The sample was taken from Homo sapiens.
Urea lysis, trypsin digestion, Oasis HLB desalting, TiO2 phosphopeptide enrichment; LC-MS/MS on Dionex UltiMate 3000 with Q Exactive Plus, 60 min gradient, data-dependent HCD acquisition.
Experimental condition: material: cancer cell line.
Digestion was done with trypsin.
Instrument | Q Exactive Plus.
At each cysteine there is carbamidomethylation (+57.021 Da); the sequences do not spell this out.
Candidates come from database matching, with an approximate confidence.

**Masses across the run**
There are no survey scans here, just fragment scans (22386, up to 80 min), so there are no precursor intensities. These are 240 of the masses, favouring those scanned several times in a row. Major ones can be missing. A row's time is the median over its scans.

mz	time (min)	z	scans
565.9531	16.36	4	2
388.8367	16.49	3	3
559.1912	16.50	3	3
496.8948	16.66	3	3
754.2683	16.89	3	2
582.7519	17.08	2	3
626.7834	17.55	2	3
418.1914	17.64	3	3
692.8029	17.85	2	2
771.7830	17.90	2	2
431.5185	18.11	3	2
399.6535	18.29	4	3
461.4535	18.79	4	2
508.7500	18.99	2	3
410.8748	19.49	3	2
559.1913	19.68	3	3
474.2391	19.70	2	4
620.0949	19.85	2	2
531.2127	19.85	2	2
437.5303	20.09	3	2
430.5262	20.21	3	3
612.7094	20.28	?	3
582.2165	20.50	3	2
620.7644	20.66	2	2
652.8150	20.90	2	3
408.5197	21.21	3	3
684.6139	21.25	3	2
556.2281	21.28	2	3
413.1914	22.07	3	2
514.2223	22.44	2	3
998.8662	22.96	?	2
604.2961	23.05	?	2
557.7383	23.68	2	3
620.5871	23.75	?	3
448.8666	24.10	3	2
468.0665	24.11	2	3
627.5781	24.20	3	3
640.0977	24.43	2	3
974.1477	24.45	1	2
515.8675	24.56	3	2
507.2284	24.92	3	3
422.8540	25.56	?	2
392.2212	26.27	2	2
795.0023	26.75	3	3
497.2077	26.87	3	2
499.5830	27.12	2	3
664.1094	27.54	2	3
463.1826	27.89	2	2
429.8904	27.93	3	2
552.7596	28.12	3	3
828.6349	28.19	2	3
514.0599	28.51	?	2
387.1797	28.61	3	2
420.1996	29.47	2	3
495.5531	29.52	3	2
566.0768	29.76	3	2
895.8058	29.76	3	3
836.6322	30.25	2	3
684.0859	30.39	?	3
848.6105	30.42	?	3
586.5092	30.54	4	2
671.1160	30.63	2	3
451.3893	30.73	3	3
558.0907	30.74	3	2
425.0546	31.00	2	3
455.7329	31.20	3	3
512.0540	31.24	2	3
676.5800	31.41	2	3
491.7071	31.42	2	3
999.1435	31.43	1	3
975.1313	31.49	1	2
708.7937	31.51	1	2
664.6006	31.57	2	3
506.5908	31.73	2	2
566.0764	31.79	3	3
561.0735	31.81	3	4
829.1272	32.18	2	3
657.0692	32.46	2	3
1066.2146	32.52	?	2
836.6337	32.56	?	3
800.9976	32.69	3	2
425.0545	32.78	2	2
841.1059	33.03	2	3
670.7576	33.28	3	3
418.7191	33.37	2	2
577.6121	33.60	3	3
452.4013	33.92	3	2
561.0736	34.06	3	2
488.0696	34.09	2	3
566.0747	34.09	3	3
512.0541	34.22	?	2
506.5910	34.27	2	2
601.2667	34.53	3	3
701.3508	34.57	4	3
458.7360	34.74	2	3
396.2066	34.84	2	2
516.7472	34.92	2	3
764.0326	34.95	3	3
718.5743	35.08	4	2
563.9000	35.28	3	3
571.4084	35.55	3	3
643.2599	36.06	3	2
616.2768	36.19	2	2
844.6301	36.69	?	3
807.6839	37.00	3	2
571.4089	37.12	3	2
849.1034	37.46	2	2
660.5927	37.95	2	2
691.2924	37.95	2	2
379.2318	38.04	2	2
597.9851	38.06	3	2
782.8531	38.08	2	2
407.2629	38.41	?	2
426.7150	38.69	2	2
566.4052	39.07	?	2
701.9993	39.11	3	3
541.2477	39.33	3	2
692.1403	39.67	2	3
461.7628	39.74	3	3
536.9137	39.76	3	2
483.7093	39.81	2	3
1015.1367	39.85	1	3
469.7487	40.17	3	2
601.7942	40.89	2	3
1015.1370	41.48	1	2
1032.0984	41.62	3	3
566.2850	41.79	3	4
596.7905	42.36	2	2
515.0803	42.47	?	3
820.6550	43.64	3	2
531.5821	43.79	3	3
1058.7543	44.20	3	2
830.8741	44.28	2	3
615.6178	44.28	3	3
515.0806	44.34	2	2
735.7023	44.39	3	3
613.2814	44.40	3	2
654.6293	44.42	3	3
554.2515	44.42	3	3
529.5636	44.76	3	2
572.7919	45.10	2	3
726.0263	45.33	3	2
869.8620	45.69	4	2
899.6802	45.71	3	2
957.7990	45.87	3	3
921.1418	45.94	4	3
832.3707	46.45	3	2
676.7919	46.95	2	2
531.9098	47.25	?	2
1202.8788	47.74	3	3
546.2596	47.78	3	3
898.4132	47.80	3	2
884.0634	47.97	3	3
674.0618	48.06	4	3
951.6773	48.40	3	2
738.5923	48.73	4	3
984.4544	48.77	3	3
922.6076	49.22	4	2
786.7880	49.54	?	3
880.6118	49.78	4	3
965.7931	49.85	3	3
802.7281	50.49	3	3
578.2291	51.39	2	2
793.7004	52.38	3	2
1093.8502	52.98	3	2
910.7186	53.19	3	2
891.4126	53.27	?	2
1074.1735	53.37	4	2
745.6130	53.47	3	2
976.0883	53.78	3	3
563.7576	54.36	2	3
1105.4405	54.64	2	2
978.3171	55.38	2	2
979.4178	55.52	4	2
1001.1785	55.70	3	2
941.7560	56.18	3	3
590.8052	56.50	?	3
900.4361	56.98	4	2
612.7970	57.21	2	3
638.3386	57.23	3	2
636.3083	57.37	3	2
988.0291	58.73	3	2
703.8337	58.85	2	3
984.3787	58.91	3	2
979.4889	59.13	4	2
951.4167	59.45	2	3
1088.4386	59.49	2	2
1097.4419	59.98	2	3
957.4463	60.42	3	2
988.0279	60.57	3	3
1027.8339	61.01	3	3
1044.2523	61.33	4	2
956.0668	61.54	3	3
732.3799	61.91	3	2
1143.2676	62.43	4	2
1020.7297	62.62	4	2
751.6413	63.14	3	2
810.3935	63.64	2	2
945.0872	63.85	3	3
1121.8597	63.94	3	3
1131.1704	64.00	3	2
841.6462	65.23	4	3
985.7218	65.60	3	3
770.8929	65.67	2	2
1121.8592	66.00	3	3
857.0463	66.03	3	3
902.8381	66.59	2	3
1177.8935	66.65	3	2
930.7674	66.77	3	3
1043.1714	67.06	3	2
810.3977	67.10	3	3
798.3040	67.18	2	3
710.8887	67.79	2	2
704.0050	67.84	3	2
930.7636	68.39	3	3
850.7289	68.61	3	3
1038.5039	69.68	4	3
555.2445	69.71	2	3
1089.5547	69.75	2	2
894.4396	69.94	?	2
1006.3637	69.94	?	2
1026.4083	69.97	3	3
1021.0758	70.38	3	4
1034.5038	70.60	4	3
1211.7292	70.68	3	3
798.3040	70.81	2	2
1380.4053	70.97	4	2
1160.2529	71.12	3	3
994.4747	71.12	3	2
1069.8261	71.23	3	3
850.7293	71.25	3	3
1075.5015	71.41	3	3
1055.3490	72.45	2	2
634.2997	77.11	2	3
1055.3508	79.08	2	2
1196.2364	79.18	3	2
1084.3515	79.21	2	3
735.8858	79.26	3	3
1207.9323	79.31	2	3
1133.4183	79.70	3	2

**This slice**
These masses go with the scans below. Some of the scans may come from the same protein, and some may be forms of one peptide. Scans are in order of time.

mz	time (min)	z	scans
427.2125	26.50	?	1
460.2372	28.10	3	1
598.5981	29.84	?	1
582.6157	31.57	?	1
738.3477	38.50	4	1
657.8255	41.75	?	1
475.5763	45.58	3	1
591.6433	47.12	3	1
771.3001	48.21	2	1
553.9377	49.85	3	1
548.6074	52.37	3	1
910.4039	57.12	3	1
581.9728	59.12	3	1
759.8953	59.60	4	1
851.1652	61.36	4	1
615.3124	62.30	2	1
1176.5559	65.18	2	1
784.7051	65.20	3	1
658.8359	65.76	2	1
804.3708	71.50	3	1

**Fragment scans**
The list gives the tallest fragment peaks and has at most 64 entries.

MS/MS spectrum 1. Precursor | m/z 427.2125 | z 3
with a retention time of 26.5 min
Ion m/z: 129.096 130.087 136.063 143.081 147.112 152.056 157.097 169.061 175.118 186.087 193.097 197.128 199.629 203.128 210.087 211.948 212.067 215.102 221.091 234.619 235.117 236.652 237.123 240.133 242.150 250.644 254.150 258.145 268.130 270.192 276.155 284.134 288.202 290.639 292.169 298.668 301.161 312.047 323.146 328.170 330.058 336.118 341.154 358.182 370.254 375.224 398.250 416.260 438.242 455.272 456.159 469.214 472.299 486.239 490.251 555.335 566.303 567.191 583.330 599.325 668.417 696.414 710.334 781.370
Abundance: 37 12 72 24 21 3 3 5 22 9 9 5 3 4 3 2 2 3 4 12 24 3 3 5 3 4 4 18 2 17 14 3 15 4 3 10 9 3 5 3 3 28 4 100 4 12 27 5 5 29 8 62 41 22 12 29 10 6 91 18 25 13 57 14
Labelled peaks: 358.182: y4-98, 583.330: b5, 455.272: b4, 555.335: a5, 398.250: b3, 668.417: a6, 486.239: y5-98, 175.118: y1, 599.325: y6-98, 270.192: b2, 696.414: b6, 566.303: b5-17, 301.161: y3-98, 456.159: y4, 567.191: y5-17, 438.242: b4-17, 370.254: a3, 292.169: b5^2, 199.629: b3^2
ID: RLQGQLQGGS(ph)R (high, 99%)
Source protein: Conserved oligomeric Golgi complex subunit 5 (COG5, Q9UP83)

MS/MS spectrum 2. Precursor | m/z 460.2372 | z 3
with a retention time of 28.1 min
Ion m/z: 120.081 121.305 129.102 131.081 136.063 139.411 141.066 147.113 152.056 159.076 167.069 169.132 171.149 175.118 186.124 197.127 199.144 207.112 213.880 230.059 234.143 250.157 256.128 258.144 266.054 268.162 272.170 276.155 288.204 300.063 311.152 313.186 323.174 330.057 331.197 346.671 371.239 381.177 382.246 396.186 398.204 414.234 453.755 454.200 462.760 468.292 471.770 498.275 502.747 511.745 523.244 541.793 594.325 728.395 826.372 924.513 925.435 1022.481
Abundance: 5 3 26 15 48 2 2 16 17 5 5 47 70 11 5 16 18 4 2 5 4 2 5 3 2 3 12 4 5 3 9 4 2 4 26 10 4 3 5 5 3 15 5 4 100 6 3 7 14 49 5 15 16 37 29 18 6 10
Labelled peaks: 462.760: y9-98^2, 171.149: a2, 511.745: y9^2, 169.132: internal PV-28, 728.395: y7-98, 826.372: y7, 129.102: y1-18, 331.197: y3, 199.144: b2, 924.513: y9-98, 197.127: internal PV, 147.113: y1, 541.793: y11-98^2, 414.234: y4-98, 131.081: internal SA-28, 502.747: y9-18^2, 1022.481: y9, 498.275: y10-98^2, 925.435: y8, 186.124: internal GK, 159.076: internal SA, 382.246: internal PVGK, 256.128: internal SAP, 313.186: y3-18, 234.143: y2, 258.144: internal KE, 268.162: b3-18, 141.066: internal SA-18
ID: VVSAPVGKET(ph)PSK (high, 99%)
Source protein: Origin recognition complex subunit 2 (ORC2, Q13416)

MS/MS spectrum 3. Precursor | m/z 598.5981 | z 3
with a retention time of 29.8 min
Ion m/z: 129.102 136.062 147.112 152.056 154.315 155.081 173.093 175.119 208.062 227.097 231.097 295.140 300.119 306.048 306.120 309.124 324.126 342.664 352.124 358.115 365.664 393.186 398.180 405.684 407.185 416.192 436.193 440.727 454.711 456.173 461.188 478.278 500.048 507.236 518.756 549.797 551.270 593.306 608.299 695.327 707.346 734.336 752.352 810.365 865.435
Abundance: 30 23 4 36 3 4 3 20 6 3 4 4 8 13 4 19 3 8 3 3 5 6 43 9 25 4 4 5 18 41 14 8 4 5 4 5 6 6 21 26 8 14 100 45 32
Labelled peaks: 752.352: y8, 456.173: b8-18^2, 865.435: y9, 695.327: y7, 608.299: y6, 175.119: y1, 309.124: b6-98^2, 461.188: b4, 734.336: y8-18, 551.270: y5, 365.664: b7-98^2, 231.097: b4^2, 306.120: b3-18, 416.192: b8-98^2, 358.115: b6^2, 324.126: b3
ID: HADHS(ph)SLTLGSGSSTTR (low, 50%); else HADHSS(ph)LTLGSGSSTTR (low, 45%)
Positional isomers that this scan does not fully resolve.
Source protein: E3 ubiquitin-protein ligase HUWE1 (HUWE1, Q7Z6Z7)

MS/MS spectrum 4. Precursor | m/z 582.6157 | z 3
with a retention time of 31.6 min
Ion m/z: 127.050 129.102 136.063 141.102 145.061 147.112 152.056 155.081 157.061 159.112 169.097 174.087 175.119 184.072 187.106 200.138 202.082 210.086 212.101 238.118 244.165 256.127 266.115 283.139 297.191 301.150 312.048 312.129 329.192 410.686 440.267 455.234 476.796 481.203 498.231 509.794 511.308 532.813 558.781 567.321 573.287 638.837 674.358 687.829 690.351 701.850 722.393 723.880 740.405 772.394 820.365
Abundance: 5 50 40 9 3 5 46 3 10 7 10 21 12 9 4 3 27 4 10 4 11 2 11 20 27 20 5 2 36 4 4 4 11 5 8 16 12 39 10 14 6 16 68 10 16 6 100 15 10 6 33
Labelled peaks: 722.393: y8-98, 674.358: y15-98^2, 329.192: y3, 820.365: y8, 297.191: internal PAK, 202.082: b2, 174.087: a2, 283.139: b3-18, 301.150: b3, 638.837: y14-98^2, 509.794: y11-98^2, 175.119: y1, 687.829: y14^2, 169.097: internal PA, 558.781: y11^2, 212.101: internal NP, 141.102: internal PA-28, 184.072: b2-18, 498.231: b6-18, 159.112: internal SV-28, 127.050: internal GS-18, 455.234: y5-98, 187.106: internal SV, 410.686: y8^2, 200.138: internal AK, 155.081: internal PG, 145.061: internal GS
ID: NSVAGSNPAKPGLGS(ph)PGR (fairly high, 90%)
Source protein: Ankyrin repeat and LEM domain-containing protein 2 (ANKLE2, Q86XL3)

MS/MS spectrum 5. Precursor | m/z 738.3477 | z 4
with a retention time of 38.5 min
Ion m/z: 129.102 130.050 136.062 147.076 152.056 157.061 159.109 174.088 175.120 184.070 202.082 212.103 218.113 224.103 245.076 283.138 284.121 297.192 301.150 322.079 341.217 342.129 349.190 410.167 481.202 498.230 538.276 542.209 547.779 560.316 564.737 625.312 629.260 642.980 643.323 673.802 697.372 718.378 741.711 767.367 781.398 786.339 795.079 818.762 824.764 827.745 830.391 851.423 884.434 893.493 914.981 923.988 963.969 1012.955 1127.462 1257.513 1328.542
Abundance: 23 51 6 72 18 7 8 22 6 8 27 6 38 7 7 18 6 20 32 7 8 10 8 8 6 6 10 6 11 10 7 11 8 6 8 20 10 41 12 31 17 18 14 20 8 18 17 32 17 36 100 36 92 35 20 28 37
Relative to scan 4, this peptide measures about 1204.54 Da heavier. The peaks in common include scan 4's b2, b3 and y1. Shifted by that mass, divided by the ion's charge: that scan's y8^2 to 1012.955 (y18^2 here).
Labelled peaks: 963.969: y18-98^2, 718.378: y13-98^2, 893.493: y8, 1012.955: y18^2, 301.150: b3, 767.367: y13^2, 202.082: b2, 174.088: a2, 297.192: internal PAK, 283.138: b3-18, 830.391: y15-98^2, 560.316: y5, 697.372: y6, 184.070: b2-18, 349.190: y6^2, 322.079: internal GS(ph)P, 175.120: y1, 284.121: b3-17, 498.230: b6-18
ID: NSVAGSNPAKPGLGS(ph)PGRYS(ph)PVHGSQLR (fairly high, 90%)
Source protein: Ankyrin repeat and LEM domain-containing protein 2 (ANKLE2, Q86XL3)

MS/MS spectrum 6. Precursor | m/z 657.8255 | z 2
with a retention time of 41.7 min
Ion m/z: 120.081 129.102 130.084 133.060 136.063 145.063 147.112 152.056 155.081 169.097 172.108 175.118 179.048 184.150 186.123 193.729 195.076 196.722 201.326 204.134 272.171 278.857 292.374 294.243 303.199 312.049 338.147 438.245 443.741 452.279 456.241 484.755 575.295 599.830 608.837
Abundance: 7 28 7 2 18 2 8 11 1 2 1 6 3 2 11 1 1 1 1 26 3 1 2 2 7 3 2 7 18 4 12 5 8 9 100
Labelled peaks: 608.837: precursor-98^2, 129.102: y1-18, 204.134: y2, 186.123: b2, 147.112: y1, 303.199: y3, 130.084: y1-17, 120.081: immonium F, 169.097: b2-17, 155.081: internal GP
ID: KGGPGSTLS(ph)FVGK (very low, 35%); else KGGPGS(ph)TLSFVGK (very low, 30%); else KGGPGST(ph)LSFVGK (very low, 20%)
Positional isomers that this scan does not fully resolve.
Source protein: Telomerase RNA component interacting RNase (TRIR, Q9BQ61)

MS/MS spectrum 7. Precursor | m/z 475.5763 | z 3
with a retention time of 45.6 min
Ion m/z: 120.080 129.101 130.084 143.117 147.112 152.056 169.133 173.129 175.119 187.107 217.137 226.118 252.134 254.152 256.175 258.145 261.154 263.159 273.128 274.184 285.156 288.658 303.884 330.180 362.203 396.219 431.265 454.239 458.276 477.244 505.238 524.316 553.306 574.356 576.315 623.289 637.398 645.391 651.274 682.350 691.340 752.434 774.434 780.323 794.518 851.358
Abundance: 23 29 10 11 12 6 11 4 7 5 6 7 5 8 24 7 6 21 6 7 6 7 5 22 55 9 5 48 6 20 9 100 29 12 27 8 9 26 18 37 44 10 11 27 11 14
Labelled peaks: 362.203: y3, 454.239: b4-98, 682.350: b6-98, 129.101: y1-18, 553.306: b5-98, 780.323: b6, 645.391: y6, 256.175: b2, 120.080: b2-17^2, 651.274: b5, 851.358: b7, 574.356: y5, 147.112: y1, 774.434: y7, 130.084: y1-17, 623.289: a5, 258.145: y2-17
ID: RVS(ph)EVEAVLSQK (high, 99%)
Source protein: Citron Rho-interacting kinase (CIT, O14578)

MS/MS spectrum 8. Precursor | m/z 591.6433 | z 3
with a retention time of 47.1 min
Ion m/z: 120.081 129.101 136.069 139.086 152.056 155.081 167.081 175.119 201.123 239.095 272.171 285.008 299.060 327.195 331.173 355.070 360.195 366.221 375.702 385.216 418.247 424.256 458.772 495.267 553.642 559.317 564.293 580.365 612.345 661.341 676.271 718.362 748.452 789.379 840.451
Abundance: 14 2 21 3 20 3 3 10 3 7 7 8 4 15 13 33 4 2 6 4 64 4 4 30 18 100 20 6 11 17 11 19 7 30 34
Labelled peaks: 418.247: y7-98^2, 840.451: b7, 327.195: y5^2, 612.345: b5, 175.119: y1, 272.171: y2, 385.216: b3
ID: RIDLNLDIS(ph)PQRPR (fairly high, 90%)
Source protein: Dual specificity mitogen-activated protein kinase kinase 7 (MAP2K7, O14733)

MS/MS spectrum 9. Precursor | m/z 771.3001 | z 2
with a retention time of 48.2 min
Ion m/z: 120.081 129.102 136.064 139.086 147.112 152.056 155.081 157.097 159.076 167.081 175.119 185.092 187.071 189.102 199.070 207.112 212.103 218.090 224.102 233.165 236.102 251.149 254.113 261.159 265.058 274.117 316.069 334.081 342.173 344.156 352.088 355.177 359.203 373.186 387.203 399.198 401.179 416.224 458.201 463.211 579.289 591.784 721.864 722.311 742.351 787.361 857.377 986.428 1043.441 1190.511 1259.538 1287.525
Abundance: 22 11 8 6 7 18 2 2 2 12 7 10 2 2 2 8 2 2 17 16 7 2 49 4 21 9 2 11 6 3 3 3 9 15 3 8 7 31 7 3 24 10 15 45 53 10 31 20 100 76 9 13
Labelled peaks: 1043.441: y9, 1190.511: y10, 742.351: y6, 254.113: b3-98, 722.311: precursor-98^2, 416.224: y4, 857.377: y7, 579.289: y5, 120.081: immonium F, 265.058: b2, 986.428: y8, 167.081: b2-98, 334.081: b3-18, 185.092: internal PS, 359.203: y3, 1259.538: y11-18, 399.198: y4-17, 175.119: y1, 401.179: b4-98, 458.201: b5-98, 342.173: y3-17, 352.088: b3, 159.076: internal GE-28, 157.097: internal PS-28, 155.081: internal GP, 187.071: internal GE
ID: S(ph)PSFGEDYYGPSR (fairly high, 90%); else SPS(ph)FGEDYYGPSR (very low, 10%)
Positional isomers that this scan does not fully resolve.
Source protein: Dual specificity protein kinase CLK3 (CLK3, P49761)

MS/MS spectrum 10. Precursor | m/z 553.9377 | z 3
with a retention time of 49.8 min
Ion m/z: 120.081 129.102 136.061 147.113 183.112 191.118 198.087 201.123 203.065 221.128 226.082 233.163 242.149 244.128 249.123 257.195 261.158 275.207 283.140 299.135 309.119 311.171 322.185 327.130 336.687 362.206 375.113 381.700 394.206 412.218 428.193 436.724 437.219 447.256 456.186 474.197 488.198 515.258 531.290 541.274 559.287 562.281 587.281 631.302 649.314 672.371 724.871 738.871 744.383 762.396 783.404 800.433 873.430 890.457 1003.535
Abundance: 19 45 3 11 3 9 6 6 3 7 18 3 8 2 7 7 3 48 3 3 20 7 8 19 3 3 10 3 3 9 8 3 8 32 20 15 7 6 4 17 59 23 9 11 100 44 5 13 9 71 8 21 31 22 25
Labelled peaks: 649.314: y6, 762.396: y7, 559.287: b5-98, 275.207: y2, 129.102: y1-18, 672.371: b6-98, 447.256: y4, 873.430: y8-17, 1003.535: y9, 562.281: y5, 890.457: y8, 800.433: b7-98, 120.081: immonium F, 631.302: y6-18, 147.113: y1, 375.113: internal SDGD, 744.383: y7-18, 412.218: b4-98, 242.149: internal LQ, 437.219: y8-17^2, 311.171: b3-18, 257.195: y2-18, 201.123: b2, 724.871: y13-98^2, 381.700: y7^2, 436.724: y8-18^2, 261.158: internal FL, 183.112: b2-18, 203.065: internal SD, 233.163: internal FL-28, 244.128: internal DK
ID: LSQT(ph)FLQLSDGDKK (low, 50%); else LS(ph)QTFLQLSDGDKK (low, 45%)
Positional isomers that this scan does not fully resolve.
Source protein: Dedicator of cytokinesis protein 2 (DOCK2, Q92608)

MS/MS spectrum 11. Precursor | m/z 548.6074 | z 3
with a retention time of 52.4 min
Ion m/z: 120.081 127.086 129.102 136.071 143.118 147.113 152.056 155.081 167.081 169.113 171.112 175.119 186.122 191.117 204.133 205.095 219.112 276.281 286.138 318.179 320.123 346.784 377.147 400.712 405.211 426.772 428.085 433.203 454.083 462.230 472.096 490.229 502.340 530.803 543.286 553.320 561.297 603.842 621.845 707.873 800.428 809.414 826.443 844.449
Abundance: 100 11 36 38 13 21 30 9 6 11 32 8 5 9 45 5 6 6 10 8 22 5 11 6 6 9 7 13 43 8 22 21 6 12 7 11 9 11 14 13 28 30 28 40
Labelled peaks: 120.081: immonium F, 204.133: y2, 844.449: y8-98, 129.102: y1-18, 171.112: b2, 320.123: internal GDF, 490.229: b5, 147.113: y1, 433.203: b4, 143.118: a2, 377.147: internal GDFG, 286.138: b3, 561.297: y5, 462.230: a5, 318.179: internal FGL, 543.286: y5-18, 405.211: a4, 186.122: y2-18
ID: IGDFGLVTS(ph)LKNDGK (medium, 65%); else IGDFGLVT(ph)SLKNDGK (very low, 35%)
Positional isomers that this scan does not fully resolve.
Source protein: Interferon-induced, double-stranded RNA-activated protein kinase (EIF2AK2, P19525)

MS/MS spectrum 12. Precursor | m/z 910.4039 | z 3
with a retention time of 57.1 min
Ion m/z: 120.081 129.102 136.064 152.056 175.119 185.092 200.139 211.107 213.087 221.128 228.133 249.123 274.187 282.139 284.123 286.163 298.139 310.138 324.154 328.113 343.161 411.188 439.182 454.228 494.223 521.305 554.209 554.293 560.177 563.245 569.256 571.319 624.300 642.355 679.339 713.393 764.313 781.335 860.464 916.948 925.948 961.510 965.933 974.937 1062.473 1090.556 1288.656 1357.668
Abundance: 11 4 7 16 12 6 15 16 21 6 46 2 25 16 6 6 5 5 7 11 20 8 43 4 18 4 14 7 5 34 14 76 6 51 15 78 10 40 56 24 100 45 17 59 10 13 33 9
Labelled peaks: 925.948: y18-98^2, 713.393: y7, 571.319: y5, 974.937: y18^2, 860.464: y8, 642.355: y6, 228.133: b2, 961.510: y9, 439.182: internal PDPE, 781.335: b7, 1288.656: y12, 274.187: y2, 213.087: internal DP, 343.161: b3, 494.223: internal PPSPD, 965.933: y18-18^2, 211.107: b2-17, 679.339: y13-98^2, 200.139: a2, 1090.556: y10, 175.119: y1, 328.113: internal DPD, 120.081: immonium F, 1062.473: b10, 764.313: b7-17, 1357.668: y13-98, 411.188: internal EPPS, 324.154: internal PEP, 554.293: y5-17, 221.128: internal TF-28, 185.092: internal PS, 286.163: y5^2, 310.138: internal PDP, 298.139: internal PAE, 249.123: internal TF
ID: NLDPDPEPPSPDS(ph)PTETFAAPAEVR (high, 98%)
Source protein: Spindlin interactor and repressor of chromatin-binding protein (SPINDOC, Q9BUA3)

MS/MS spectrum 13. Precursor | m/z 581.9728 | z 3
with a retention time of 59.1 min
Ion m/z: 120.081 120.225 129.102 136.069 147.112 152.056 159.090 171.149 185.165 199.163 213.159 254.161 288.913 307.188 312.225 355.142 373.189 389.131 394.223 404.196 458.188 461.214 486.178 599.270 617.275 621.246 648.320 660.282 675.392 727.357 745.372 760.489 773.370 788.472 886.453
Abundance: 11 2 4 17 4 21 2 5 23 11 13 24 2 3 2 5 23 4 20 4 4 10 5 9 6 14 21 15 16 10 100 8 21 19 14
Labelled peaks: 745.372: y6, 254.161: b2, 373.189: y6^2, 648.320: y5, 773.370: b7, 394.223: b4-98, 788.472: b8-98, 675.392: b7-98, 660.282: b6, 886.453: b8, 599.270: internal PPCML, 355.142: internal PPC, 389.131: internal PCM, 129.102: y1-18, 147.112: y1, 307.188: b3-18
ID: RPAS(ph)PALLLPPCMLK (high, 99%)
Source protein: Transcription factor IIIB 50 kDa subunit (BRF2, Q9HAW0)

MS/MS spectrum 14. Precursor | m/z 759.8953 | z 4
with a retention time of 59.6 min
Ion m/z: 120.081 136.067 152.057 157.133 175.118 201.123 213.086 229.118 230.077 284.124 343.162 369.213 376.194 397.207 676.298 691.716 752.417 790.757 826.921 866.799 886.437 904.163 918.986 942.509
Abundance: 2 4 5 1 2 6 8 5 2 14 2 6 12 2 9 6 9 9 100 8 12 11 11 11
Labelled peaks: 886.437: y9, 376.194: y4, 676.298: y7, 201.123: a2, 691.716: y19^3, 229.118: b2, 230.077: internal DGG, 175.118: y1, 343.162: internal DLN
ID: IDLNLDIS(ph)PQRPRPTLQLPLANDGGSR (low, 50%); else IDLNLDISPQRPRPT(ph)LQLPLANDGGSR (very low, 10%)
Positional isomers that this scan does not fully resolve.
Source protein: Dual specificity mitogen-activated protein kinase kinase 7 (MAP2K7, O14733), if the peptide is right

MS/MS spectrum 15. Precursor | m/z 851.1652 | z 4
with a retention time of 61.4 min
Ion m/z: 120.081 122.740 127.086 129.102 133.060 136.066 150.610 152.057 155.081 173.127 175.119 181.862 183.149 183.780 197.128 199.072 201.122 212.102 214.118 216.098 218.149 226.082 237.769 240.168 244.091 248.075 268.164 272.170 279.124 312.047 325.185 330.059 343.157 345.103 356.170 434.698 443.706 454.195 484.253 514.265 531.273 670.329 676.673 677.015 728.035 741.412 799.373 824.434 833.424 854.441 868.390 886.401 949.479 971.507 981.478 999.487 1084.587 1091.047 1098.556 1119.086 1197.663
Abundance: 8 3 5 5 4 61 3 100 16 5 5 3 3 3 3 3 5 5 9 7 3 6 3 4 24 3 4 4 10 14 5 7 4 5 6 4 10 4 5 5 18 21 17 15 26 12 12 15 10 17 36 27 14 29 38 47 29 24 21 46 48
Labelled peaks: 1197.663: y10, 999.487: b9, 981.478: b9-18, 868.390: b8-18, 971.507: y8, 1084.587: y9, 886.401: b8, 244.091: internal NE, 1098.556: b10, 670.329: b6, 824.434: y7, 949.479: y17^2, 799.373: b7, 443.706: b8^2, 214.118: internal NV, 120.081: immonium F, 216.098: y2-18, 226.082: internal NE-18, 356.170: b3, 345.103: internal DDN, 173.127: internal SL-28, 484.253: y4, 201.122: internal SL, 434.698: b8-18^2, 133.060: y1
ID: FAHTNVESLVNEYDDNGEGIILFRPSHLTN (fairly high, 90%)
Source protein: Protein disulfide-isomerase A3 (PDIA3, P30101)

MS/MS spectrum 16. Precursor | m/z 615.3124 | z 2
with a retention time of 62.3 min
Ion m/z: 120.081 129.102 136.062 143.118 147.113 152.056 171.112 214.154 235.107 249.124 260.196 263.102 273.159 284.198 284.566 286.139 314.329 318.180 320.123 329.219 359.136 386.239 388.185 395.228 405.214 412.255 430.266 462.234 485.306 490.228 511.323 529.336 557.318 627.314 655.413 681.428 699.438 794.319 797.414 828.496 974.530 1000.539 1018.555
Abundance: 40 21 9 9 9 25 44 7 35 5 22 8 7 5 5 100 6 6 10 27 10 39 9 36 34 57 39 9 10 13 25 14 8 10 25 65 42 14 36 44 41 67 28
Labelled peaks: 286.139: b3, 171.112: b2, 699.438: y7-98, 120.081: immonium F, 430.266: y4-98, 797.414: y7, 235.107: internal DF-28, 1018.555: y10-98, 329.219: y3-98, 260.196: y2, 129.102: y1-18, 529.336: y5-98, 490.228: b5, 320.123: internal GDF, 627.314: y5, 147.113: y1, 462.234: a5, 143.118: a2, 263.102: internal DF, 318.180: internal FGL
ID: IGDFGLVTS(ph)LK (high, 98%)
Source protein: Interferon-induced, double-stranded RNA-activated protein kinase (EIF2AK2, P19525)

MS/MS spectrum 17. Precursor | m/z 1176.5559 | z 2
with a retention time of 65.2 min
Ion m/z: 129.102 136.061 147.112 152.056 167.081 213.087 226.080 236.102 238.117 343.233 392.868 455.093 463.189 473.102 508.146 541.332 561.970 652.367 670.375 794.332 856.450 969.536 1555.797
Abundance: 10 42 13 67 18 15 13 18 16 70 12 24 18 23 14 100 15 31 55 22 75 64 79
Labelled peaks: 541.332: y5, 1555.797: y13, 856.450: y7, 343.233: y3, 969.536: y8, 670.375: y6, 652.367: y6-18, 508.146: b5-18, 147.112: y1, 129.102: y1-18
ID: SSS(ph)PSASLTENELLWEPTPVK (low, 55%); else SS(ph)SPSASLTENELLWEPTPVK (very low, 15%); else SSSPS(ph)ASLTENELLWEPTPVK (very low, 10%); else S(ph)SSPSASLTENELLWEPTPVK (very low, 5%)
Positional isomers that this scan does not fully resolve.
Source protein: Isoform 3 of Histone-lysine N-methyltransferase NSD2 (NSD2, O96028-3)

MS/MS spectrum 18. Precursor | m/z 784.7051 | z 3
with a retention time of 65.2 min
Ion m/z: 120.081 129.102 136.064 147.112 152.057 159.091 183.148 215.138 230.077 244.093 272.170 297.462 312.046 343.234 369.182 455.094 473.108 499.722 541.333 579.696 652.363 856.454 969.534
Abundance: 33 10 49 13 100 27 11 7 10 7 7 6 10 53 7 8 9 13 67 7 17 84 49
Labelled peaks: 856.454: y7, 541.333: y5, 343.234: y3, 969.534: y8, 159.091: immonium W, 652.363: y6-18, 147.112: y1, 129.102: y1-18, 215.138: internal LT, 244.093: b3-98
ID: SSS(ph)PSASLTENELLWEPTPVK (low, 45%); else SSSPSAS(ph)LTENELLWEPTPVK (very low, 10%); else SS(ph)SPSASLTENELLWEPTPVK (very low, 10%); else SSSPS(ph)ASLTENELLWEPTPVK (very low, 10%)
Positional isomers that this scan does not fully resolve.
Source protein: Isoform 3 of Histone-lysine N-methyltransferase NSD2 (NSD2, O96028-3), if the peptide is right

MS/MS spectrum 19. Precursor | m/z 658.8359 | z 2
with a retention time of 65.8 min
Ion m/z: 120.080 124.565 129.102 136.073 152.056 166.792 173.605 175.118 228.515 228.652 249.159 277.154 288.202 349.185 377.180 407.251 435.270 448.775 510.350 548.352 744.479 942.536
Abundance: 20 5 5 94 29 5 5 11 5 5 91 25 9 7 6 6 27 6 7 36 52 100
Labelled peaks: 942.536: y8-98, 136.073: immonium Y, 249.159: a2, 744.479: y6, 548.352: y4, 435.270: y3, 277.154: b2, 120.080: immonium F, 175.118: y1, 288.202: y2, 407.251: y7-98^2
ID: YIES(ph)PVLFLR (high, 99%)
Source protein: Tubulin--tyrosine ligase-like protein 12 (TTLL12, Q14166)

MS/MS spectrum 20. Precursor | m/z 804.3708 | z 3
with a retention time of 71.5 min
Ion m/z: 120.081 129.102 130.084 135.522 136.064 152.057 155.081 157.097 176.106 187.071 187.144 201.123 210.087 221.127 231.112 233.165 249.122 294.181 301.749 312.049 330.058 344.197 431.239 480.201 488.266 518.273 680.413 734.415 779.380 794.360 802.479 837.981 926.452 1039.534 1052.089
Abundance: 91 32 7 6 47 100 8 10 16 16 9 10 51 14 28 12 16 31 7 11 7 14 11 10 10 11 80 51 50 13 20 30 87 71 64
Labelled peaks: 120.081: immonium F, 926.452: y7, 1039.534: y8, 779.380: y6, 129.102: y1-18, 294.181: y2, 231.112: b2-18, 249.122: b2, 187.071: internal AD, 221.127: a2, 344.197: b3-18, 518.273: y4, 431.239: y3, 130.084: y1-17
ID: FTLTQS(ph)EADADILFNFSHFK (medium, 65%); else FTLT(ph)QSEADADILFNFSHFK (very low, 20%)
Positional isomers that this scan does not fully resolve.
Source protein: Tubulin--tyrosine ligase-like protein 12 (TTLL12, Q14166)

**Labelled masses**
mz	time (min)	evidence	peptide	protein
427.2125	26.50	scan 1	RLQGQLQGGS(ph)R	COG5
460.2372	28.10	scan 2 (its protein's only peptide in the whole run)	VVSAPVGKET(ph)PSK	ORC2 (rests on one peptide)
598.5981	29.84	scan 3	HADHS(ph)SLTLGSGSSTTR (site uncertain)	HUWE1
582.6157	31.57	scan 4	NSVAGSNPAKPGLGS(ph)PGR	ANKLE2
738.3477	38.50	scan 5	NSVAGSNPAKPGLGS(ph)PGRYS(ph)PVHGSQLR	ANKLE2
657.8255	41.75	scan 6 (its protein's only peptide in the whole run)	KGGPGSTLS(ph)FVGK (site uncertain)	TRIR (rests on one peptide)
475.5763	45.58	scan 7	RVS(ph)EVEAVLSQK	CIT
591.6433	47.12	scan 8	RIDLNLDIS(ph)PQRPR	MAP2K7
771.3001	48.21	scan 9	S(ph)PSFGEDYYGPSR (site uncertain)	CLK3
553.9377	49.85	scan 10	LSQT(ph)FLQLSDGDKK (site uncertain)	DOCK2
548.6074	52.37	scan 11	IGDFGLVTS(ph)LKNDGK (site uncertain)	EIF2AK2
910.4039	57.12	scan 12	NLDPDPEPPSPDS(ph)PTETFAAPAEVR	SPINDOC
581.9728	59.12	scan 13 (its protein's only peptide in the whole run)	RPAS(ph)PALLLPPCMLK	BRF2 (rests on one peptide)
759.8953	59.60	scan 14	IDLNLDIS(ph)PQRPRPTLQLPLANDGGSR (uncertain)	MAP2K7, if the peptide is right
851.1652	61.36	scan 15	FAHTNVESLVNEYDDNGEGIILFRPSHLTN	PDIA3
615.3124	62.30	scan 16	IGDFGLVTS(ph)LK	EIF2AK2
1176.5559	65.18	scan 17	SSS(ph)PSASLTENELLWEPTPVK (site uncertain)	NSD2
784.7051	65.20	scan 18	SSS(ph)PSASLTENELLWEPTPVK (only a guess)	NSD2, if the peptide is right
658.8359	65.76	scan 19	YIES(ph)PVLFLR	TTLL12
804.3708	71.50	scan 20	FTLTQS(ph)EADADILFNFSHFK (site uncertain)	TTLL12

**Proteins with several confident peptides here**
- Scans 4 and 5: 2 peptides of Ankyrin repeat and LEM domain-containing protein 2 (ANKLE2, Q86XL3). These scans cover residues 900-927 of its 938 residues.
- Scans 11 and 16: 2 peptides of Interferon-induced, double-stranded RNA-activated protein kinase (EIF2AK2, P19525). These scans cover residues 430-444 of its 551 residues.
- Scans 19 and 20: 2 peptides of Tubulin--tyrosine ligase-like protein 12 (TTLL12, Q14166). These scans cover residues 323-342 and 452-461 of its 644 residues.